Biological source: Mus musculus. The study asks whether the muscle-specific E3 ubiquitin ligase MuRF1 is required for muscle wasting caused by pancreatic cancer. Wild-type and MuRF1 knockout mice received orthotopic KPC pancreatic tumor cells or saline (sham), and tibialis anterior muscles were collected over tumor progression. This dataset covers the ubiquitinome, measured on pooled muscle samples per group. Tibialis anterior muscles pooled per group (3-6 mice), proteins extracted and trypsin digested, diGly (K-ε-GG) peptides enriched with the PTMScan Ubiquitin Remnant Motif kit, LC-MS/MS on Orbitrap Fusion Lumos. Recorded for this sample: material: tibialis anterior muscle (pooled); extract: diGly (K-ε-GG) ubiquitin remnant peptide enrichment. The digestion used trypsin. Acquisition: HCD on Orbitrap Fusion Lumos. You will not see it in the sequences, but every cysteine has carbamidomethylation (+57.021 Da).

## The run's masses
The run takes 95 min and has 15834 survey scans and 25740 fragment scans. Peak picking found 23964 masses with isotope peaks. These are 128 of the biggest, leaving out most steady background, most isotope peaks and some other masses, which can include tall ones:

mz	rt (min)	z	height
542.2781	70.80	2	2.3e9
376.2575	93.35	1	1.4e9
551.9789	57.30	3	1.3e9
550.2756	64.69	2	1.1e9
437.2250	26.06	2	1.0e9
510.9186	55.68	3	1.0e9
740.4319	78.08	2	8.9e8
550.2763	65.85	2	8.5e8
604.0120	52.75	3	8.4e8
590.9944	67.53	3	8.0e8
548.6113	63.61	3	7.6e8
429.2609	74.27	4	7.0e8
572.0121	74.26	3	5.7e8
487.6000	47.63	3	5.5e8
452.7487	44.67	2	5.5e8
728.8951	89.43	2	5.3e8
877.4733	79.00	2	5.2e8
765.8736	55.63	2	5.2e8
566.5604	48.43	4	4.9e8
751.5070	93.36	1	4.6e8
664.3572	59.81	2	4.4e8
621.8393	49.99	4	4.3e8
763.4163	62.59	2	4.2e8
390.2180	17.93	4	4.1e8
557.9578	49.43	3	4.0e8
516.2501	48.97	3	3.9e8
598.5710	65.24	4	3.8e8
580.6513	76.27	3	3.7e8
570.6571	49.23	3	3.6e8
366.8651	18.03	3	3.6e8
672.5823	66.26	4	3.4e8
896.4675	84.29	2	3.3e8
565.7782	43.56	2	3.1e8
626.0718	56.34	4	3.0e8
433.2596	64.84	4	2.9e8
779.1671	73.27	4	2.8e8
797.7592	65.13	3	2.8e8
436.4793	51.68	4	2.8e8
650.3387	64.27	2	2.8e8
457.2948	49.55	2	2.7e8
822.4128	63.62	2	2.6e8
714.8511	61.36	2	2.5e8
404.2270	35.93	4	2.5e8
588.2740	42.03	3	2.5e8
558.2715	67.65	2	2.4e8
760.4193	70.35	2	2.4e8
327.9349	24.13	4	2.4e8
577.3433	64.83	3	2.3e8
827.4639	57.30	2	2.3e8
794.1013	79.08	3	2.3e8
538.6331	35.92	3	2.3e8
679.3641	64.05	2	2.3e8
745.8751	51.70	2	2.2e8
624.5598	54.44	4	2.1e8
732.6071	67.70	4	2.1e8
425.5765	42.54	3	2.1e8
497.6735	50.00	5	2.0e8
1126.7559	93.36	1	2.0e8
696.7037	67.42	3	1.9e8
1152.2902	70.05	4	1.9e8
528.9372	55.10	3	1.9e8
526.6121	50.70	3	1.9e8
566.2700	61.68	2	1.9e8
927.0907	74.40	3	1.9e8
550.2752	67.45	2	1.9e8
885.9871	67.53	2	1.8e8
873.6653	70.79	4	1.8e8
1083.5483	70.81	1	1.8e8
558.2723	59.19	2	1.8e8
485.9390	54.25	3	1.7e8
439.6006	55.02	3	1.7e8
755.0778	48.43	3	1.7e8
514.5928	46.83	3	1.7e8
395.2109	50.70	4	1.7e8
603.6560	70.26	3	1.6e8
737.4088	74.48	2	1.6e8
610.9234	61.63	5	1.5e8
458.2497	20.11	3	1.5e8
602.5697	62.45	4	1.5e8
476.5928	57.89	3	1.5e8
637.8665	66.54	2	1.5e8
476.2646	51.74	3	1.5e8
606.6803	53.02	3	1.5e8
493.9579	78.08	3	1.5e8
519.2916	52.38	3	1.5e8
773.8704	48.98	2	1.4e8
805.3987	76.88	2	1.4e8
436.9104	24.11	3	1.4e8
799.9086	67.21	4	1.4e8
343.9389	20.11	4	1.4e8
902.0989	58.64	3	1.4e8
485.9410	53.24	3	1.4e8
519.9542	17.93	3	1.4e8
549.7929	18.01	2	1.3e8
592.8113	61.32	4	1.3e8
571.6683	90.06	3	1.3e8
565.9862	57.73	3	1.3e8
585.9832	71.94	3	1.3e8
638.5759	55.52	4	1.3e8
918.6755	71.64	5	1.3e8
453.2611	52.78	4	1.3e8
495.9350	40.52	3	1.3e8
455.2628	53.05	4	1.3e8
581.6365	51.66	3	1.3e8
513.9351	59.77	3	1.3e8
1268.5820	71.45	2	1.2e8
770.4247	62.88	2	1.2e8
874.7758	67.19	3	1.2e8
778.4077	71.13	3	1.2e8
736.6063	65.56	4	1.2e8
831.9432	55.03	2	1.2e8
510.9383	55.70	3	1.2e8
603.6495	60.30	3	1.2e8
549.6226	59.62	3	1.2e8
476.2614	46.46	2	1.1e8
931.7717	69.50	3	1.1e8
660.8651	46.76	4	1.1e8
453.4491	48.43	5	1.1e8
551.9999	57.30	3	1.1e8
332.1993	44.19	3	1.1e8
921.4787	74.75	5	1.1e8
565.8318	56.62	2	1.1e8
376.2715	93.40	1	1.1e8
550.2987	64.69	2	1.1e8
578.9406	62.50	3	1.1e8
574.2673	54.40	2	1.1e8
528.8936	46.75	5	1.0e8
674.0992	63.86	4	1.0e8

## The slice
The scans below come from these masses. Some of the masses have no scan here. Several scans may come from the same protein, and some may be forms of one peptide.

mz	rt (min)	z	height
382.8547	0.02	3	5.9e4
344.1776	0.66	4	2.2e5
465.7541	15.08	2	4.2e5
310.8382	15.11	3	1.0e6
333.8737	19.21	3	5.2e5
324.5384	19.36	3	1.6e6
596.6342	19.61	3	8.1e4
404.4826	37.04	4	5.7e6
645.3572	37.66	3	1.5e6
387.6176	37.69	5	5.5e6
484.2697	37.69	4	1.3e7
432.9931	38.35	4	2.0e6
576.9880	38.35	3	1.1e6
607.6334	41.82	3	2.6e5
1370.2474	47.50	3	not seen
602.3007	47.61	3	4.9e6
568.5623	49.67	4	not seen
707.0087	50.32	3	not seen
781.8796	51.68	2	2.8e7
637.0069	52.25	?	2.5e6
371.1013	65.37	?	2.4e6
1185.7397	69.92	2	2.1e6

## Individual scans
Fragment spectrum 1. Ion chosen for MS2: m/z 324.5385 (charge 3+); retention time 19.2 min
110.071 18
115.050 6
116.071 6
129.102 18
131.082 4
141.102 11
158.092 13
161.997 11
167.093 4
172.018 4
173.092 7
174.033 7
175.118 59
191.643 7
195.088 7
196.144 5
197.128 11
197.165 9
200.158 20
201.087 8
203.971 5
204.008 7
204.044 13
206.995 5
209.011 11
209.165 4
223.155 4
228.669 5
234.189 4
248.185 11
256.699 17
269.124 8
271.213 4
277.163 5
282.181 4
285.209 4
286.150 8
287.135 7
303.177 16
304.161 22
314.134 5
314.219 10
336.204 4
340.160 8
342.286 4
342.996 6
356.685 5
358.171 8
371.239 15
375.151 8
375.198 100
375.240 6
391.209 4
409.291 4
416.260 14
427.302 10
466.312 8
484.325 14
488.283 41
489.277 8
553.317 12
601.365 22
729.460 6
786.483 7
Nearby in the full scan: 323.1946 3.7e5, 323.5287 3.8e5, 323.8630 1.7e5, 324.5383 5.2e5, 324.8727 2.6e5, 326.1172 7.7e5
Proposed peptide: KK[GG]ILAER
ID confidence: low
Close rivals: K[GG]KILAER (low)
Localization is not certain.
Explained peaks, assuming the first:
* 375.198 = y3
* 175.118 = y1
* 488.283 = y4
* 304.161 = y2
* 601.365 = y5
* 371.239 = b2
* 484.325 = b3
* 158.092 = y1-NH3
* 286.150 = y2-H2O
* 466.312 = b3-H2O
* 201.087 = internal AE
* 358.171 = y3-NH3
* 287.135 = y2-NH3
* 173.092 = internal AE-CO

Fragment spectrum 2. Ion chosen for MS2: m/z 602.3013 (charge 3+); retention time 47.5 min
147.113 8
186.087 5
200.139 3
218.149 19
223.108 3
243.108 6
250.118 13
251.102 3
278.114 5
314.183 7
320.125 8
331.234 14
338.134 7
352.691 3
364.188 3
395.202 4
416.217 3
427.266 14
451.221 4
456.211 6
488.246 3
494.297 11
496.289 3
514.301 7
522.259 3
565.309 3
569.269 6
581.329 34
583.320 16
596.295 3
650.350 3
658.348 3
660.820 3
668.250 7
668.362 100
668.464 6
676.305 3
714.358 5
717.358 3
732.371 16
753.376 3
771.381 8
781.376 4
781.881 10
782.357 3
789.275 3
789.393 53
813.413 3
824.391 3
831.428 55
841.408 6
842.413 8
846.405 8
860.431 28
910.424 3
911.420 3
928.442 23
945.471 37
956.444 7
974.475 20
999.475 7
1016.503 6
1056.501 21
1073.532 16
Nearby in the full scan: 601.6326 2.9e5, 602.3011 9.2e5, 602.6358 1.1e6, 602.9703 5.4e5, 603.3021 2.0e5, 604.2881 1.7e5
Proposed peptide: K[GG]ALSSMGANYSSYLAK
ID confidence: high
Explained peaks:
* 668.362 = y6
* 831.428 = y7
* 789.393 = b7
* 945.471 = y8
* 581.329 = y5
* 860.431 = b8
* 928.442 = y8-NH3
* 1056.501 = y10-NH3
* 974.475 = b9
* 218.149 = y2
* 732.371 = b6
* 583.320 = b5-H2O
* 1073.532 = y10
* 331.234 = y3
* 427.266 = b3
* 250.118 = internal NY-CO
* 494.297 = y4
* 781.881 = y15^2+
* 771.381 = b7-H2O
* 842.413 = b8-H2O
* 147.113 = y1
* 320.125 = internal YSS-H2O
* 314.183 = b2
* 999.475 = y9-NH3
* 338.134 = internal YSS
* 514.301 = b4
* 569.269 = b10^2+
* 1016.503 = y9
* 243.108 = internal GAN
* 278.114 = internal NY
* 714.358 = b6-H2O
* 186.087 = internal AN
* 451.221 = internal SSYL
* 395.202 = b7^2+
* 596.295 = precursor-H2O^3+
* 200.139 = y2-H2O
* 416.217 = y7^2+
* 813.413 = y7-H2O
* 223.108 = internal YS-CO
* 364.188 = internal SYL
* 496.289 = b4-H2O
* 650.350 = y6-H2O
* 251.102 = internal YS

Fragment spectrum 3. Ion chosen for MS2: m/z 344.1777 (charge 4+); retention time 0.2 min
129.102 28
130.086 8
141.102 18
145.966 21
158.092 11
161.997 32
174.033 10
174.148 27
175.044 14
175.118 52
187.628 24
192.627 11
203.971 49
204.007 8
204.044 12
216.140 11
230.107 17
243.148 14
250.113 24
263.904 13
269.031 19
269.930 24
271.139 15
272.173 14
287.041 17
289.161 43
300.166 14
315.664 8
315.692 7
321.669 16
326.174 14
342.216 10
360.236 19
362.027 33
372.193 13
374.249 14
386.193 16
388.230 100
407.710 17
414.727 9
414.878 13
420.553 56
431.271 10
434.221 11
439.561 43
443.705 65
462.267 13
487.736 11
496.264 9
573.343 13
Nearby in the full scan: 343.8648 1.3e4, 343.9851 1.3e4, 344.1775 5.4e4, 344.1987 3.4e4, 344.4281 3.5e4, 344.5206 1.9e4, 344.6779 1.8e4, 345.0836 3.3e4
Proposed peptide: ARREEEDAK[GG]R
ID confidence: medium
Explained peaks:
* 443.705 = b7^2+
* 175.118 = y1
* 321.669 = b5^2+
* 386.193 = b6^2+
* 158.092 = y1-NH3
* 192.627 = b3^2+
* 496.264 = b4-NH3

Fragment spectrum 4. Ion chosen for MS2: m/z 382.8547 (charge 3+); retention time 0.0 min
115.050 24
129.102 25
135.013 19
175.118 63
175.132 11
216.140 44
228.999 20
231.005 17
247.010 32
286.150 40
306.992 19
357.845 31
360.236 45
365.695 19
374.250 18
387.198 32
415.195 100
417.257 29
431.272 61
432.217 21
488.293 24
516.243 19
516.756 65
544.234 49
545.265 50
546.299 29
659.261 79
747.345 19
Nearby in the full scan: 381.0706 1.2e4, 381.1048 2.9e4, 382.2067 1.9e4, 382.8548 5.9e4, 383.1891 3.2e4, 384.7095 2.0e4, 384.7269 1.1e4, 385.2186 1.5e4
Proposed peptide: REEEDAK[GG]R
ID confidence: high
Explained peaks:
* 415.195 = b3
* 659.261 = b5
* 175.118 = y1
* 544.234 = b4
* 286.150 = b2
* 387.198 = a3
* 417.257 = y2
* 488.293 = y3
* 516.243 = a4

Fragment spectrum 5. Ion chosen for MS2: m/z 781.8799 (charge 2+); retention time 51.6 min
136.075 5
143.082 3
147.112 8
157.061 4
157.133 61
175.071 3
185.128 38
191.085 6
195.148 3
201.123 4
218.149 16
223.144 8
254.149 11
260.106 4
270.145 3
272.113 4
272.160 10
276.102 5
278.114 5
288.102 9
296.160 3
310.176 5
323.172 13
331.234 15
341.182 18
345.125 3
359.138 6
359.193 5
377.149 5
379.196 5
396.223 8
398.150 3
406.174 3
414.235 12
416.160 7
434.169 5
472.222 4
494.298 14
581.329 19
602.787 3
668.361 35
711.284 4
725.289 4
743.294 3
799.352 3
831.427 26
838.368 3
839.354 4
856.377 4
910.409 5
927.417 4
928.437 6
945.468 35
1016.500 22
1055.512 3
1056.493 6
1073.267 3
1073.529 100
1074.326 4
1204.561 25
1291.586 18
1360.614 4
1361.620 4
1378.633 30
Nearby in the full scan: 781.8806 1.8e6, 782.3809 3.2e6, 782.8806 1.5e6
Against scan 2, the neutral mass is about 242.14 Da lighter. Shared peaks include scan 2's y3, y4, y5, y6, y7, y8, y9 and y10. Moved by the same mass: scan 2's b3 to 185.128 (b2 here), b4 to 272.160 (b3 here).
Proposed peptide: ALSSMGANYSSYLAK
ID confidence: high
Explained peaks:
* 1073.529 = y10
* 157.133 = a2
* 185.128 = b2
* 668.361 = y6
* 945.468 = y8
* 1378.633 = y13
* 831.427 = y7
* 1204.561 = y11
* 1016.500 = y9
* 581.329 = y5
* 341.182 = b4-H2O
* 1291.586 = y12
* 218.149 = y2
* 331.234 = y3
* 494.298 = y4
* 254.149 = b3-H2O
* 272.160 = b3
* 147.112 = y1
* 1056.493 = y10-NH3
* 928.437 = y8-NH3
* 359.193 = b4
* 136.075 = imm. Y
* 278.114 = internal NY
* 276.102 = internal SMG
* 201.123 = y2-NH3
* 1361.620 = y13-H2O iso1
* 157.061 = internal SS-H2O
* 472.222 = b5-H2O
* 1360.614 = y13-H2O
* 260.106 = internal MGA
* 175.071 = internal SS
* 406.174 = internal GANY
* 602.787 = y11^2+
* 1055.512 = y10-H2O

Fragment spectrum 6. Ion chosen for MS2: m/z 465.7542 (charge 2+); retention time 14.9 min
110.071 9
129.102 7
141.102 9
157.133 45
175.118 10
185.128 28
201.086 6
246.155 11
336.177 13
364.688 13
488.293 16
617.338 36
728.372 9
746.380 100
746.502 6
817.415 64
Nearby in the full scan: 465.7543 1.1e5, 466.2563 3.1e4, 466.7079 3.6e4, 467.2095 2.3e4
Proposed peptide: LAEEK[GG]AR
ID confidence: high
Explained peaks:
* 746.380 = y5
* 817.415 = y6
* 157.133 = a2
* 617.338 = y4
* 185.128 = b2
* 488.293 = y3
* 364.688 = y5-H2O^2+
* 246.155 = y2
* 175.118 = y1
* 728.372 = y5-H2O
* 201.086 = internal AE

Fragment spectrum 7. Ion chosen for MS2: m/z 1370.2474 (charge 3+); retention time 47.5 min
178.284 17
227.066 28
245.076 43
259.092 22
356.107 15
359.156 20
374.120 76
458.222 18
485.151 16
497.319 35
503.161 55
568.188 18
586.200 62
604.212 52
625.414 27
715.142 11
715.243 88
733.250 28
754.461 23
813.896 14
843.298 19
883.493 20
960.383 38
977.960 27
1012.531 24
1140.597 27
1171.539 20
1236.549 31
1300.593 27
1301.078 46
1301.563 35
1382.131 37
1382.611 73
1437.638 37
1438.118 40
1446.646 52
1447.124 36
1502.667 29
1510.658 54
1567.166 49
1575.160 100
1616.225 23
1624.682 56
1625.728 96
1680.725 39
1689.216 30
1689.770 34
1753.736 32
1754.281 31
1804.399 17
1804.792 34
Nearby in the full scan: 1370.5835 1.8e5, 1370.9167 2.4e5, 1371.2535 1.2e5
Proposed peptide: [Acetyl]-SDEETEQVEEQYEEEEEAQEEEEVQEEEKPRPK
ID confidence: high
Explained peaks:
* 1575.160 = y25^2+
* 715.243 = b6-H2O
* 374.120 = b3
* 586.200 = b5-H2O
* 503.161 = b4
* 1510.658 = y24^2+
* 604.212 = b5
* 245.076 = b2
* 960.383 = b8
* 1437.638 = y23-NH3^2+
* 1382.131 = y22^2+
* 497.319 = y4
* 733.250 = b6
* 227.066 = b2-H2O
* 625.414 = y5
* 977.960 = y16^2+
* 1300.593 = y21^2+
* 1140.597 = y9
* 1012.531 = y8
* 754.461 = y6
* 1616.225 = y26-NH3^2+
* 259.092 = internal EE
* 1171.539 = y19^2+
* 883.493 = y7
* 359.156 = internal TEQ
* 843.298 = b7-H2O
* 458.222 = internal TEQV
* 485.151 = b4-H2O
* 356.107 = b3-H2O
* 813.896 = y13^2+

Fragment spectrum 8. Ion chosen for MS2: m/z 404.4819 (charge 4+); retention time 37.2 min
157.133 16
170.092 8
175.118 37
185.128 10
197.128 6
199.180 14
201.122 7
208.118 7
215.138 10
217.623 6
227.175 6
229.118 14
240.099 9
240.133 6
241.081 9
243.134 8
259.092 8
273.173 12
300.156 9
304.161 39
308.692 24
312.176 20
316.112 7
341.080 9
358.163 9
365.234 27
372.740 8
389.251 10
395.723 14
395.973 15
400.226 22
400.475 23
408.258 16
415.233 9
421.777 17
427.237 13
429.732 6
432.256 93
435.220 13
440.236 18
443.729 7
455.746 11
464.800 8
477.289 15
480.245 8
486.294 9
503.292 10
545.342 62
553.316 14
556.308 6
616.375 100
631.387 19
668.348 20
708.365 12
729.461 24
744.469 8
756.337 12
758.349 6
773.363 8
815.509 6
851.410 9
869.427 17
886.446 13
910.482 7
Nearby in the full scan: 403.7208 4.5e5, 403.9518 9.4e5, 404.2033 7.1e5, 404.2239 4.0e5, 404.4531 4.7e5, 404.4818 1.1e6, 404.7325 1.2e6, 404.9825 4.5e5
Proposed peptide: KKEEEELIALKER
ID confidence: high
Explained peaks:
* 616.375 = y5
* 432.256 = y3
* 545.342 = y4
* 304.161 = y2
* 175.118 = y1
* 365.234 = y6^2+
* 729.461 = y6
* 308.692 = y5^2+
* 400.475 = precursor-NH3^4+ iso1
* 400.226 = precursor-NH3^4+
* 869.427 = b7-NH3
* 421.777 = y7^2+
* 157.133 = internal IA-CO
* 477.289 = y8-H2O^2+
* 199.180 = internal LI-CO
* 435.220 = b7-NH3^2+
* 886.446 = b7
* 273.173 = y4^2+
* 756.337 = b6-NH3
* 185.128 = internal IA
* 215.138 = internal EL-CO
* 241.081 = internal EE-H2O
* 415.233 = y3-NH3
* 486.294 = y8^2+
* 243.134 = internal EL
* 259.092 = internal EE
* 773.363 = b6
* 443.729 = b7^2+
* 208.118 = y3-NH3^2+
* 227.175 = internal LI

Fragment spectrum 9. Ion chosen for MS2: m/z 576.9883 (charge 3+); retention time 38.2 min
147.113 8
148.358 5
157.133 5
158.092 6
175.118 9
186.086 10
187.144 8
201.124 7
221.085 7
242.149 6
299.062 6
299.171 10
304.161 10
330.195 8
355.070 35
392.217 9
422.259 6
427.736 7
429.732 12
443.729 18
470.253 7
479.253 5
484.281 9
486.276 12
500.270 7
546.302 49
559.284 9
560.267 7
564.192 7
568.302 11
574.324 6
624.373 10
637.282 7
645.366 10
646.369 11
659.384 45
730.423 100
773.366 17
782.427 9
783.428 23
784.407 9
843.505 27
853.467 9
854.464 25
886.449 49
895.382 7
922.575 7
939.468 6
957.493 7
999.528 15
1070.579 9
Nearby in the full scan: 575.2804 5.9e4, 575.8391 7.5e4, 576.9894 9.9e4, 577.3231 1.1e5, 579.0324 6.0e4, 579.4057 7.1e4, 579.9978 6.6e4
Against scan 8, this peptide measures about 114.04 Da heavier. Shared peaks include scan 8's b6, b7, b7^2+, y1 and y2. Shifted by that mass, divided by the ion's charge: scan 8's y3 to 546.302, y4 to 659.384, y4^2+ to 330.195, y5 to 730.423, y6 to 843.505.
Proposed peptide: KKEEEELIALK[GG]ER
ID confidence: high
Explained peaks:
* 730.423 = y5
* 546.302 = y3
* 886.449 = b7
* 659.384 = y4
* 843.505 = y6
* 443.729 = b7^2+
* 773.366 = b6
* 999.528 = b8
* 304.161 = y2
* 1070.579 = b9
* 175.118 = y1
* 330.195 = y4^2+
* 500.270 = b8^2+
* 158.092 = y1-NH3
* 422.259 = y6^2+
Looks chimeric with: NALAHALQSAR, charge 2, m/z 576.32; its peaks: b2 186.086, b3 299.171, y6 645.366, y7 782.427, y8 853.467

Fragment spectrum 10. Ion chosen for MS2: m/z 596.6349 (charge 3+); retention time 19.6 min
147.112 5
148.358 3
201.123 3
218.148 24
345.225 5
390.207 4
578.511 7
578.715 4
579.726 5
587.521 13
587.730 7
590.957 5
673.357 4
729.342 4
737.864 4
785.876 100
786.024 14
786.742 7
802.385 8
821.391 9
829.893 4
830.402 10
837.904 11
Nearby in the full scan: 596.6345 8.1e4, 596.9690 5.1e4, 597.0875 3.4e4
Proposed peptide: LAEEK[GG]ARREEEDAK
ID confidence: fairly high
Explained peaks:
* 785.876 = b12^2+
* 218.148 = y2
* 837.904 = y13^2+
* 821.391 = b13^2+
* 802.385 = y12^2+
* 590.957 = precursor-NH3^3+
* 147.112 = y1
* 737.864 = y11^2+
* 201.123 = y2-NH3

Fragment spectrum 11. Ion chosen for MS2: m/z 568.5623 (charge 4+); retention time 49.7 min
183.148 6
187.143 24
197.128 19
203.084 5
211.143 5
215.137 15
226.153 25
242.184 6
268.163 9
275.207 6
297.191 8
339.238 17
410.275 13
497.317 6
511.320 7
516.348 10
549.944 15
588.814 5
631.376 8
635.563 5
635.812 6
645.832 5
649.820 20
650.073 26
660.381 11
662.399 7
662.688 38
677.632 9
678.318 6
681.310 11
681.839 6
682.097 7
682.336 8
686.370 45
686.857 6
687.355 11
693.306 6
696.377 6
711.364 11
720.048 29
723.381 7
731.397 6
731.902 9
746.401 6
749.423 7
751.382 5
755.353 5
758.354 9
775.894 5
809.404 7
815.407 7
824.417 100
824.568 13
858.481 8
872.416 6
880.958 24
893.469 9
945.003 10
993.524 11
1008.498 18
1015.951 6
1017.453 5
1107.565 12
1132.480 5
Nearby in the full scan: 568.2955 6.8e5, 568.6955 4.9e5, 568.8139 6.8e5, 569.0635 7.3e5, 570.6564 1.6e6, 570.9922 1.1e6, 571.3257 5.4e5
Proposed peptide: LTAPKIPEGEKVDFDDIQKK
ID confidence: high
Explained peaks:
* 824.417 = y14^2+
* 686.370 = y18^3+
* 662.688 = y17^3+
* 720.048 = y19^3+
* 226.153 = internal PK
* 187.143 = a2
* 880.958 = y15^2+
* 197.128 = b2-H2O
* 1008.498 = y8
* 339.238 = internal PKI
* 549.944 = y14^3+
* 215.137 = b2
* 410.275 = internal APKI
* 1107.565 = y9
* 711.364 = y12^2+
* 993.524 = y17^2+
* 945.003 = y16^2+
* 516.348 = y4
* 268.163 = b3-H2O
* 893.469 = y7
* 297.191 = internal APK
* 631.376 = y5
* 511.320 = b5
* 815.407 = y14-H2O^2+
* 183.148 = internal IP-CO
* 242.184 = internal KI
* 746.401 = y6
* 275.207 = y2
* 211.143 = internal IP
* 775.894 = y13^2+

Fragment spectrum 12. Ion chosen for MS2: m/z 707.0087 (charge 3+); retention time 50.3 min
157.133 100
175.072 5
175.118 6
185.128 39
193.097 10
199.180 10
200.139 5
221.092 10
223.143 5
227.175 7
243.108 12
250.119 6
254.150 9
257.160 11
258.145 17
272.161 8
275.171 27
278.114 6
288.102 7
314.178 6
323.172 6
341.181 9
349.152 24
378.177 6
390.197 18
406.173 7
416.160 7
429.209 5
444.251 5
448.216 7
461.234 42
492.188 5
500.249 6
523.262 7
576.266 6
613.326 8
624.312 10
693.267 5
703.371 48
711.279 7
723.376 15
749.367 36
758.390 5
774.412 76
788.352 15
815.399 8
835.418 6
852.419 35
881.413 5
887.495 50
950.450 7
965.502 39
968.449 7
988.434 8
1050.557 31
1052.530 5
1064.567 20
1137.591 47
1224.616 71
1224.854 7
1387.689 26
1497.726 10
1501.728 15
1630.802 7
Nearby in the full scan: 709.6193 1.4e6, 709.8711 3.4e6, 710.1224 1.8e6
Against scan 5, this peptide measures about 556.26 Da heavier. The peaks in common include scan 5's b2 and b3. Moved by the same mass: that scan's y1 to 703.371 (y5 here), y2 to 774.412 (y6 here), y3 to 887.495 (y7 here), y4 to 1050.557 (y8 here), y5 to 1137.591 (y9 here).
Proposed peptide: ALSSMGANYSSYLAK[GG]ADQK
ID confidence: high
Explained peaks:
* 157.133 = a2
* 774.412 = y6
* 1224.616 = y10
* 887.495 = y7
* 703.371 = y5
* 1137.591 = y9
* 461.234 = y4
* 185.128 = b2
* 1050.557 = y8
* 275.171 = y2
* 1387.689 = y11
* 349.152 = internal ANY
* 390.197 = y3
* 258.145 = y2-NH3
* 1501.728 = y12
* 243.108 = internal GAN
* 257.160 = y2-H2O
* 341.181 = b4-H2O
* 254.150 = b3-H2O
* 272.161 = b3
* 815.399 = y14^2+
* 406.173 = internal GANY
* 278.114 = internal NY
* 250.119 = internal NY-CO
* 500.249 = internal AK[GG]AD
* 429.209 = internal K[GG]AD
* 444.251 = y7^2+
* 175.072 = internal SS

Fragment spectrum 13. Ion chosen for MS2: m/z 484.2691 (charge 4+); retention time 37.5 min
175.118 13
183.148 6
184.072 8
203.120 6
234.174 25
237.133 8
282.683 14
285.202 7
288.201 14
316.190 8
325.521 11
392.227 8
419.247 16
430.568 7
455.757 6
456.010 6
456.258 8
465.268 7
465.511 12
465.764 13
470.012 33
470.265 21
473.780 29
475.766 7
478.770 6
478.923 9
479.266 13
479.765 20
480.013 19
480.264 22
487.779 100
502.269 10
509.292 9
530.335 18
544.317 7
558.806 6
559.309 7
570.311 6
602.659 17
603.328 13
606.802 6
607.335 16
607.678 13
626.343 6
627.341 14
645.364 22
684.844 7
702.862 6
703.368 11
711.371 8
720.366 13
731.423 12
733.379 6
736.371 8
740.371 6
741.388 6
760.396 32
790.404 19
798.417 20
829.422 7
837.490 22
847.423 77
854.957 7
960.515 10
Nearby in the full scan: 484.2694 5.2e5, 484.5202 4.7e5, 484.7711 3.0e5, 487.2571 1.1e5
Proposed peptide: RKPLNIDHLSDDK[GG]LR
ID confidence: high
Explained peaks:
* 487.779 = b8^2+
* 847.423 = y6
* 760.396 = y5
* 645.364 = y4
* 480.264 = precursor-NH3^4+ iso1
* 837.490 = b7
* 479.765 = precursor-H2O^4+
* 480.013 = precursor-NH3^4+
* 530.335 = y3
* 419.247 = b7^2+
* 288.201 = y2
* 720.366 = y11^2+
* 175.118 = y1
* 479.266 = b8-NH3^2+
* 325.521 = b8^3+
* 960.515 = y7
* 392.227 = b10^3+
* 285.202 = b2
* 430.568 = b11^3+
* 829.422 = y6-H2O
* 544.317 = b9^2+
* 478.770 = b8-H2O^2+
* 606.802 = y9^2+
* 702.862 = b12^2+

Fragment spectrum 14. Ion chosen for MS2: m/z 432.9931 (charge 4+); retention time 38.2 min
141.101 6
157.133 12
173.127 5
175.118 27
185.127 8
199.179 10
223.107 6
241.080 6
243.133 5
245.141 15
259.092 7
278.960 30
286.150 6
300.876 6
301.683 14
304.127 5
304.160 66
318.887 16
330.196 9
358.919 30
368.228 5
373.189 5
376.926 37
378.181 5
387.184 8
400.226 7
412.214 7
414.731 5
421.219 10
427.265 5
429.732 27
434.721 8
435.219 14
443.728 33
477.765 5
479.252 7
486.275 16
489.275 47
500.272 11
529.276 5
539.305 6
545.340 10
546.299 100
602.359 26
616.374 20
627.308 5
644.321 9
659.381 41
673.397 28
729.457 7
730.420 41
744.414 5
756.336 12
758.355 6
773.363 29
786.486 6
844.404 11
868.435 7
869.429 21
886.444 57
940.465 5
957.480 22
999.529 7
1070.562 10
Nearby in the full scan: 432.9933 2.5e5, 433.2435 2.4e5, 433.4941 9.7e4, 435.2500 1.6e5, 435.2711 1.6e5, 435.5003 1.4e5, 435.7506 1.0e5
The same neutral mass as scan 9, at another charge and at about the same time. Recurring here: scan 9's b8^2+, b9, y1, y2, y3, y4, y4^2+ and y5.
Proposed peptide: KKEEEELIALK[GG]ER
ID confidence: high
Explained peaks:
* 546.299 = y3
* 304.160 = y2
* 886.444 = b7
* 659.381 = y4
* 730.420 = y5
* 443.728 = b7^2+
* 773.363 = b6
* 175.118 = y1
* 869.429 = b7-NH3
* 435.219 = b7-NH3^2+
* 157.133 = internal IA-CO
* 756.336 = b6-NH3
* 500.272 = b8^2+
* 1070.562 = b9
* 644.321 = b5
* 330.196 = y4^2+
* 387.184 = b6^2+
* 434.721 = b7-H2O^2+
* 185.127 = internal IA
* 999.529 = b8
* 259.092 = internal EE
* 868.435 = b7-H2O
* 241.080 = internal EE-H2O
* 286.150 = y2-H2O
* 243.133 = internal EL
* 378.181 = b6-H2O^2+
* 427.265 = internal ALK[GG]
* 368.228 = b3-H2O
* 529.276 = y3-NH3

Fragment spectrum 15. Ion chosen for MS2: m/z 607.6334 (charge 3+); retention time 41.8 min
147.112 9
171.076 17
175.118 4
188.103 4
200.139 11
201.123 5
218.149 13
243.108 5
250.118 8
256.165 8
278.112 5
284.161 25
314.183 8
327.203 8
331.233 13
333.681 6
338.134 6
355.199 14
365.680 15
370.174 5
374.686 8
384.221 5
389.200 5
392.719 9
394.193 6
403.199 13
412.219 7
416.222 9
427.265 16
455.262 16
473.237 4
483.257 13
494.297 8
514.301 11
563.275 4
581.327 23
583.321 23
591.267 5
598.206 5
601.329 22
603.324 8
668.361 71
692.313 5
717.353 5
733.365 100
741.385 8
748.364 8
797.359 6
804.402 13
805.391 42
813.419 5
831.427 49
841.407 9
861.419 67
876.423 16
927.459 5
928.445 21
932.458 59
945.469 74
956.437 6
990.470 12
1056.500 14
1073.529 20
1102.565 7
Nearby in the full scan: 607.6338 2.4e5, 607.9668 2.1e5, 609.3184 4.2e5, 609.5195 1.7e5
Compared with scan 2, the neutral mass is about 16.00 Da heavier. Shared peaks include scan 2's y3, y4, y5, y6, y7, y7^2+, y8 and y10. Shifted by that mass, divided by the ion's charge: that scan's b6 to 748.364, b7 to 805.391, b7^2+ to 403.199, b8 to 876.423, b9 to 990.470.
Proposed peptide: K[GG]ALSSM[Oxidation]GANYSSYLAK
ID confidence: high
Explained peaks:
* 945.469 = y8
* 668.361 = y6
* 831.427 = y7
* 805.391 = b7
* 583.321 = b5-H2O
* 581.327 = y5
* 601.329 = b5
* 928.445 = y8-NH3
* 1073.529 = y10
* 876.423 = b8
* 427.265 = b3
* 365.680 = b6-H2O^2+
* 1056.500 = y10-NH3
* 218.149 = y2
* 331.233 = y3
* 403.199 = b7^2+
* 990.470 = b9
* 200.139 = y2-H2O
* 514.301 = b4
* 147.112 = y1
* 416.222 = y7^2+
* 314.183 = b2
* 374.686 = b6^2+
* 494.297 = y4
* 250.118 = internal NY-CO
* 741.385 = b7-CH4SO
* 748.364 = b6
* 394.193 = b7-H2O^2+
* 338.134 = internal YSS
* 813.419 = y7-H2O
* 243.108 = internal GAN
* 927.459 = y8-H2O
* 278.112 = internal NY
* 201.123 = y2-NH3
* 473.237 = y8^2+

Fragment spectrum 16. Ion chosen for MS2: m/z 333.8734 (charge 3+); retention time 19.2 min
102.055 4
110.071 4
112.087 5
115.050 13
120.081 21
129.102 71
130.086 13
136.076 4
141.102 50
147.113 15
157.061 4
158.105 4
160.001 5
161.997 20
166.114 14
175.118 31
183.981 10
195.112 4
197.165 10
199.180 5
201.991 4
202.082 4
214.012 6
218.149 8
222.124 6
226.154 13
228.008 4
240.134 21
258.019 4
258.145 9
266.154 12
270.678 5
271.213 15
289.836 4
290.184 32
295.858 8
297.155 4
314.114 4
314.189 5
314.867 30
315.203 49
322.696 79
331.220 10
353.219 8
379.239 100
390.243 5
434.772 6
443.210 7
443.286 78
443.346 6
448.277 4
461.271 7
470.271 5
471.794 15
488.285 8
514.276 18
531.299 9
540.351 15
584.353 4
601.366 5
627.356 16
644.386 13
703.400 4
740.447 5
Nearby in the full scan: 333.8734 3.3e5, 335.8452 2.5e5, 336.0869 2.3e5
Proposed peptide: K[GG]ILAERR
ID confidence: high
Explained peaks:
* 379.239 = y6^2+
* 322.696 = y5^2+
* 175.118 = y1
* 514.276 = y4-NH3
* 627.356 = y5-NH3
* 540.351 = b4
* 166.114 = y2^2+
* 226.154 = b3-H2O^2+
* 644.386 = y5
* 266.154 = y4^2+
* 331.220 = y2
* 531.299 = y4
* 222.124 = y3-NH3^2+
* 740.447 = y6-NH3
* 270.678 = b4^2+
* 112.087 = imm. R-NH3
* 470.271 = internal LAER
* 102.055 = imm. E

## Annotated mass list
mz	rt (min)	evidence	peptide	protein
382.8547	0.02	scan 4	REEEDAK[GG]R	Tnnt3
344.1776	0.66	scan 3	ARREEEDAK[GG]R (uncertain)	Tnnt3, if the peptide is right
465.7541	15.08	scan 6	LAEEK[GG]AR	Tnnt3 (or a close relative)
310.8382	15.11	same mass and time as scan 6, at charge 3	LAEEK[GG]AR	Tnnt3 (or a close relative)
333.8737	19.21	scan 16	K[GG]ILAERR	Tnnt3 (or a close relative)
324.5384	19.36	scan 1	KK[GG]ILAER (site uncertain)	Tnnt3 (or a close relative)
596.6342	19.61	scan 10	LAEEK[GG]ARREEEDAK	Tnnt3
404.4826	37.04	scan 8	KKEEEELIALKER	Tnnt3
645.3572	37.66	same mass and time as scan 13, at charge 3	RKPLNIDHLSDDK[GG]LR	Tnnt3
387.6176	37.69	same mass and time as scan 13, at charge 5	RKPLNIDHLSDDK[GG]LR	Tnnt3
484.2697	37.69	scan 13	RKPLNIDHLSDDK[GG]LR	Tnnt3
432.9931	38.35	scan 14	KKEEEELIALK[GG]ER	Tnnt3
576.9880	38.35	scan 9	KKEEEELIALK[GG]ER	Tnnt3
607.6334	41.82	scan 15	K[GG]ALSSM[Oxidation]GANYSSYLAK	Tnnt3
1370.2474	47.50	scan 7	[Acetyl]-SDEETEQVEEQYEEEEEAQEEEEVQEEEKPRPK	a variant or close relative of Tnnt3
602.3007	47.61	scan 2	K[GG]ALSSMGANYSSYLAK	Tnnt3
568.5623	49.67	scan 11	LTAPKIPEGEKVDFDDIQKK	Tnnt3
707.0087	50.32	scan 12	ALSSMGANYSSYLAK[GG]ADQK	Tnnt3
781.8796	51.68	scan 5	ALSSMGANYSSYLAK	Tnnt3
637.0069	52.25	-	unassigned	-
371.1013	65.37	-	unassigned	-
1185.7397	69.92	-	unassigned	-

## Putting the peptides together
- Scans 1, 2, 4, 5, 6, 7, 8, 9, 10, 11, 12, 13, 14, 15 and 16: 12 peptides of Troponin T, fast skeletal muscle (Tnnt3, Q9QZ47) or of its close relatives. Scan 3 may belong here too.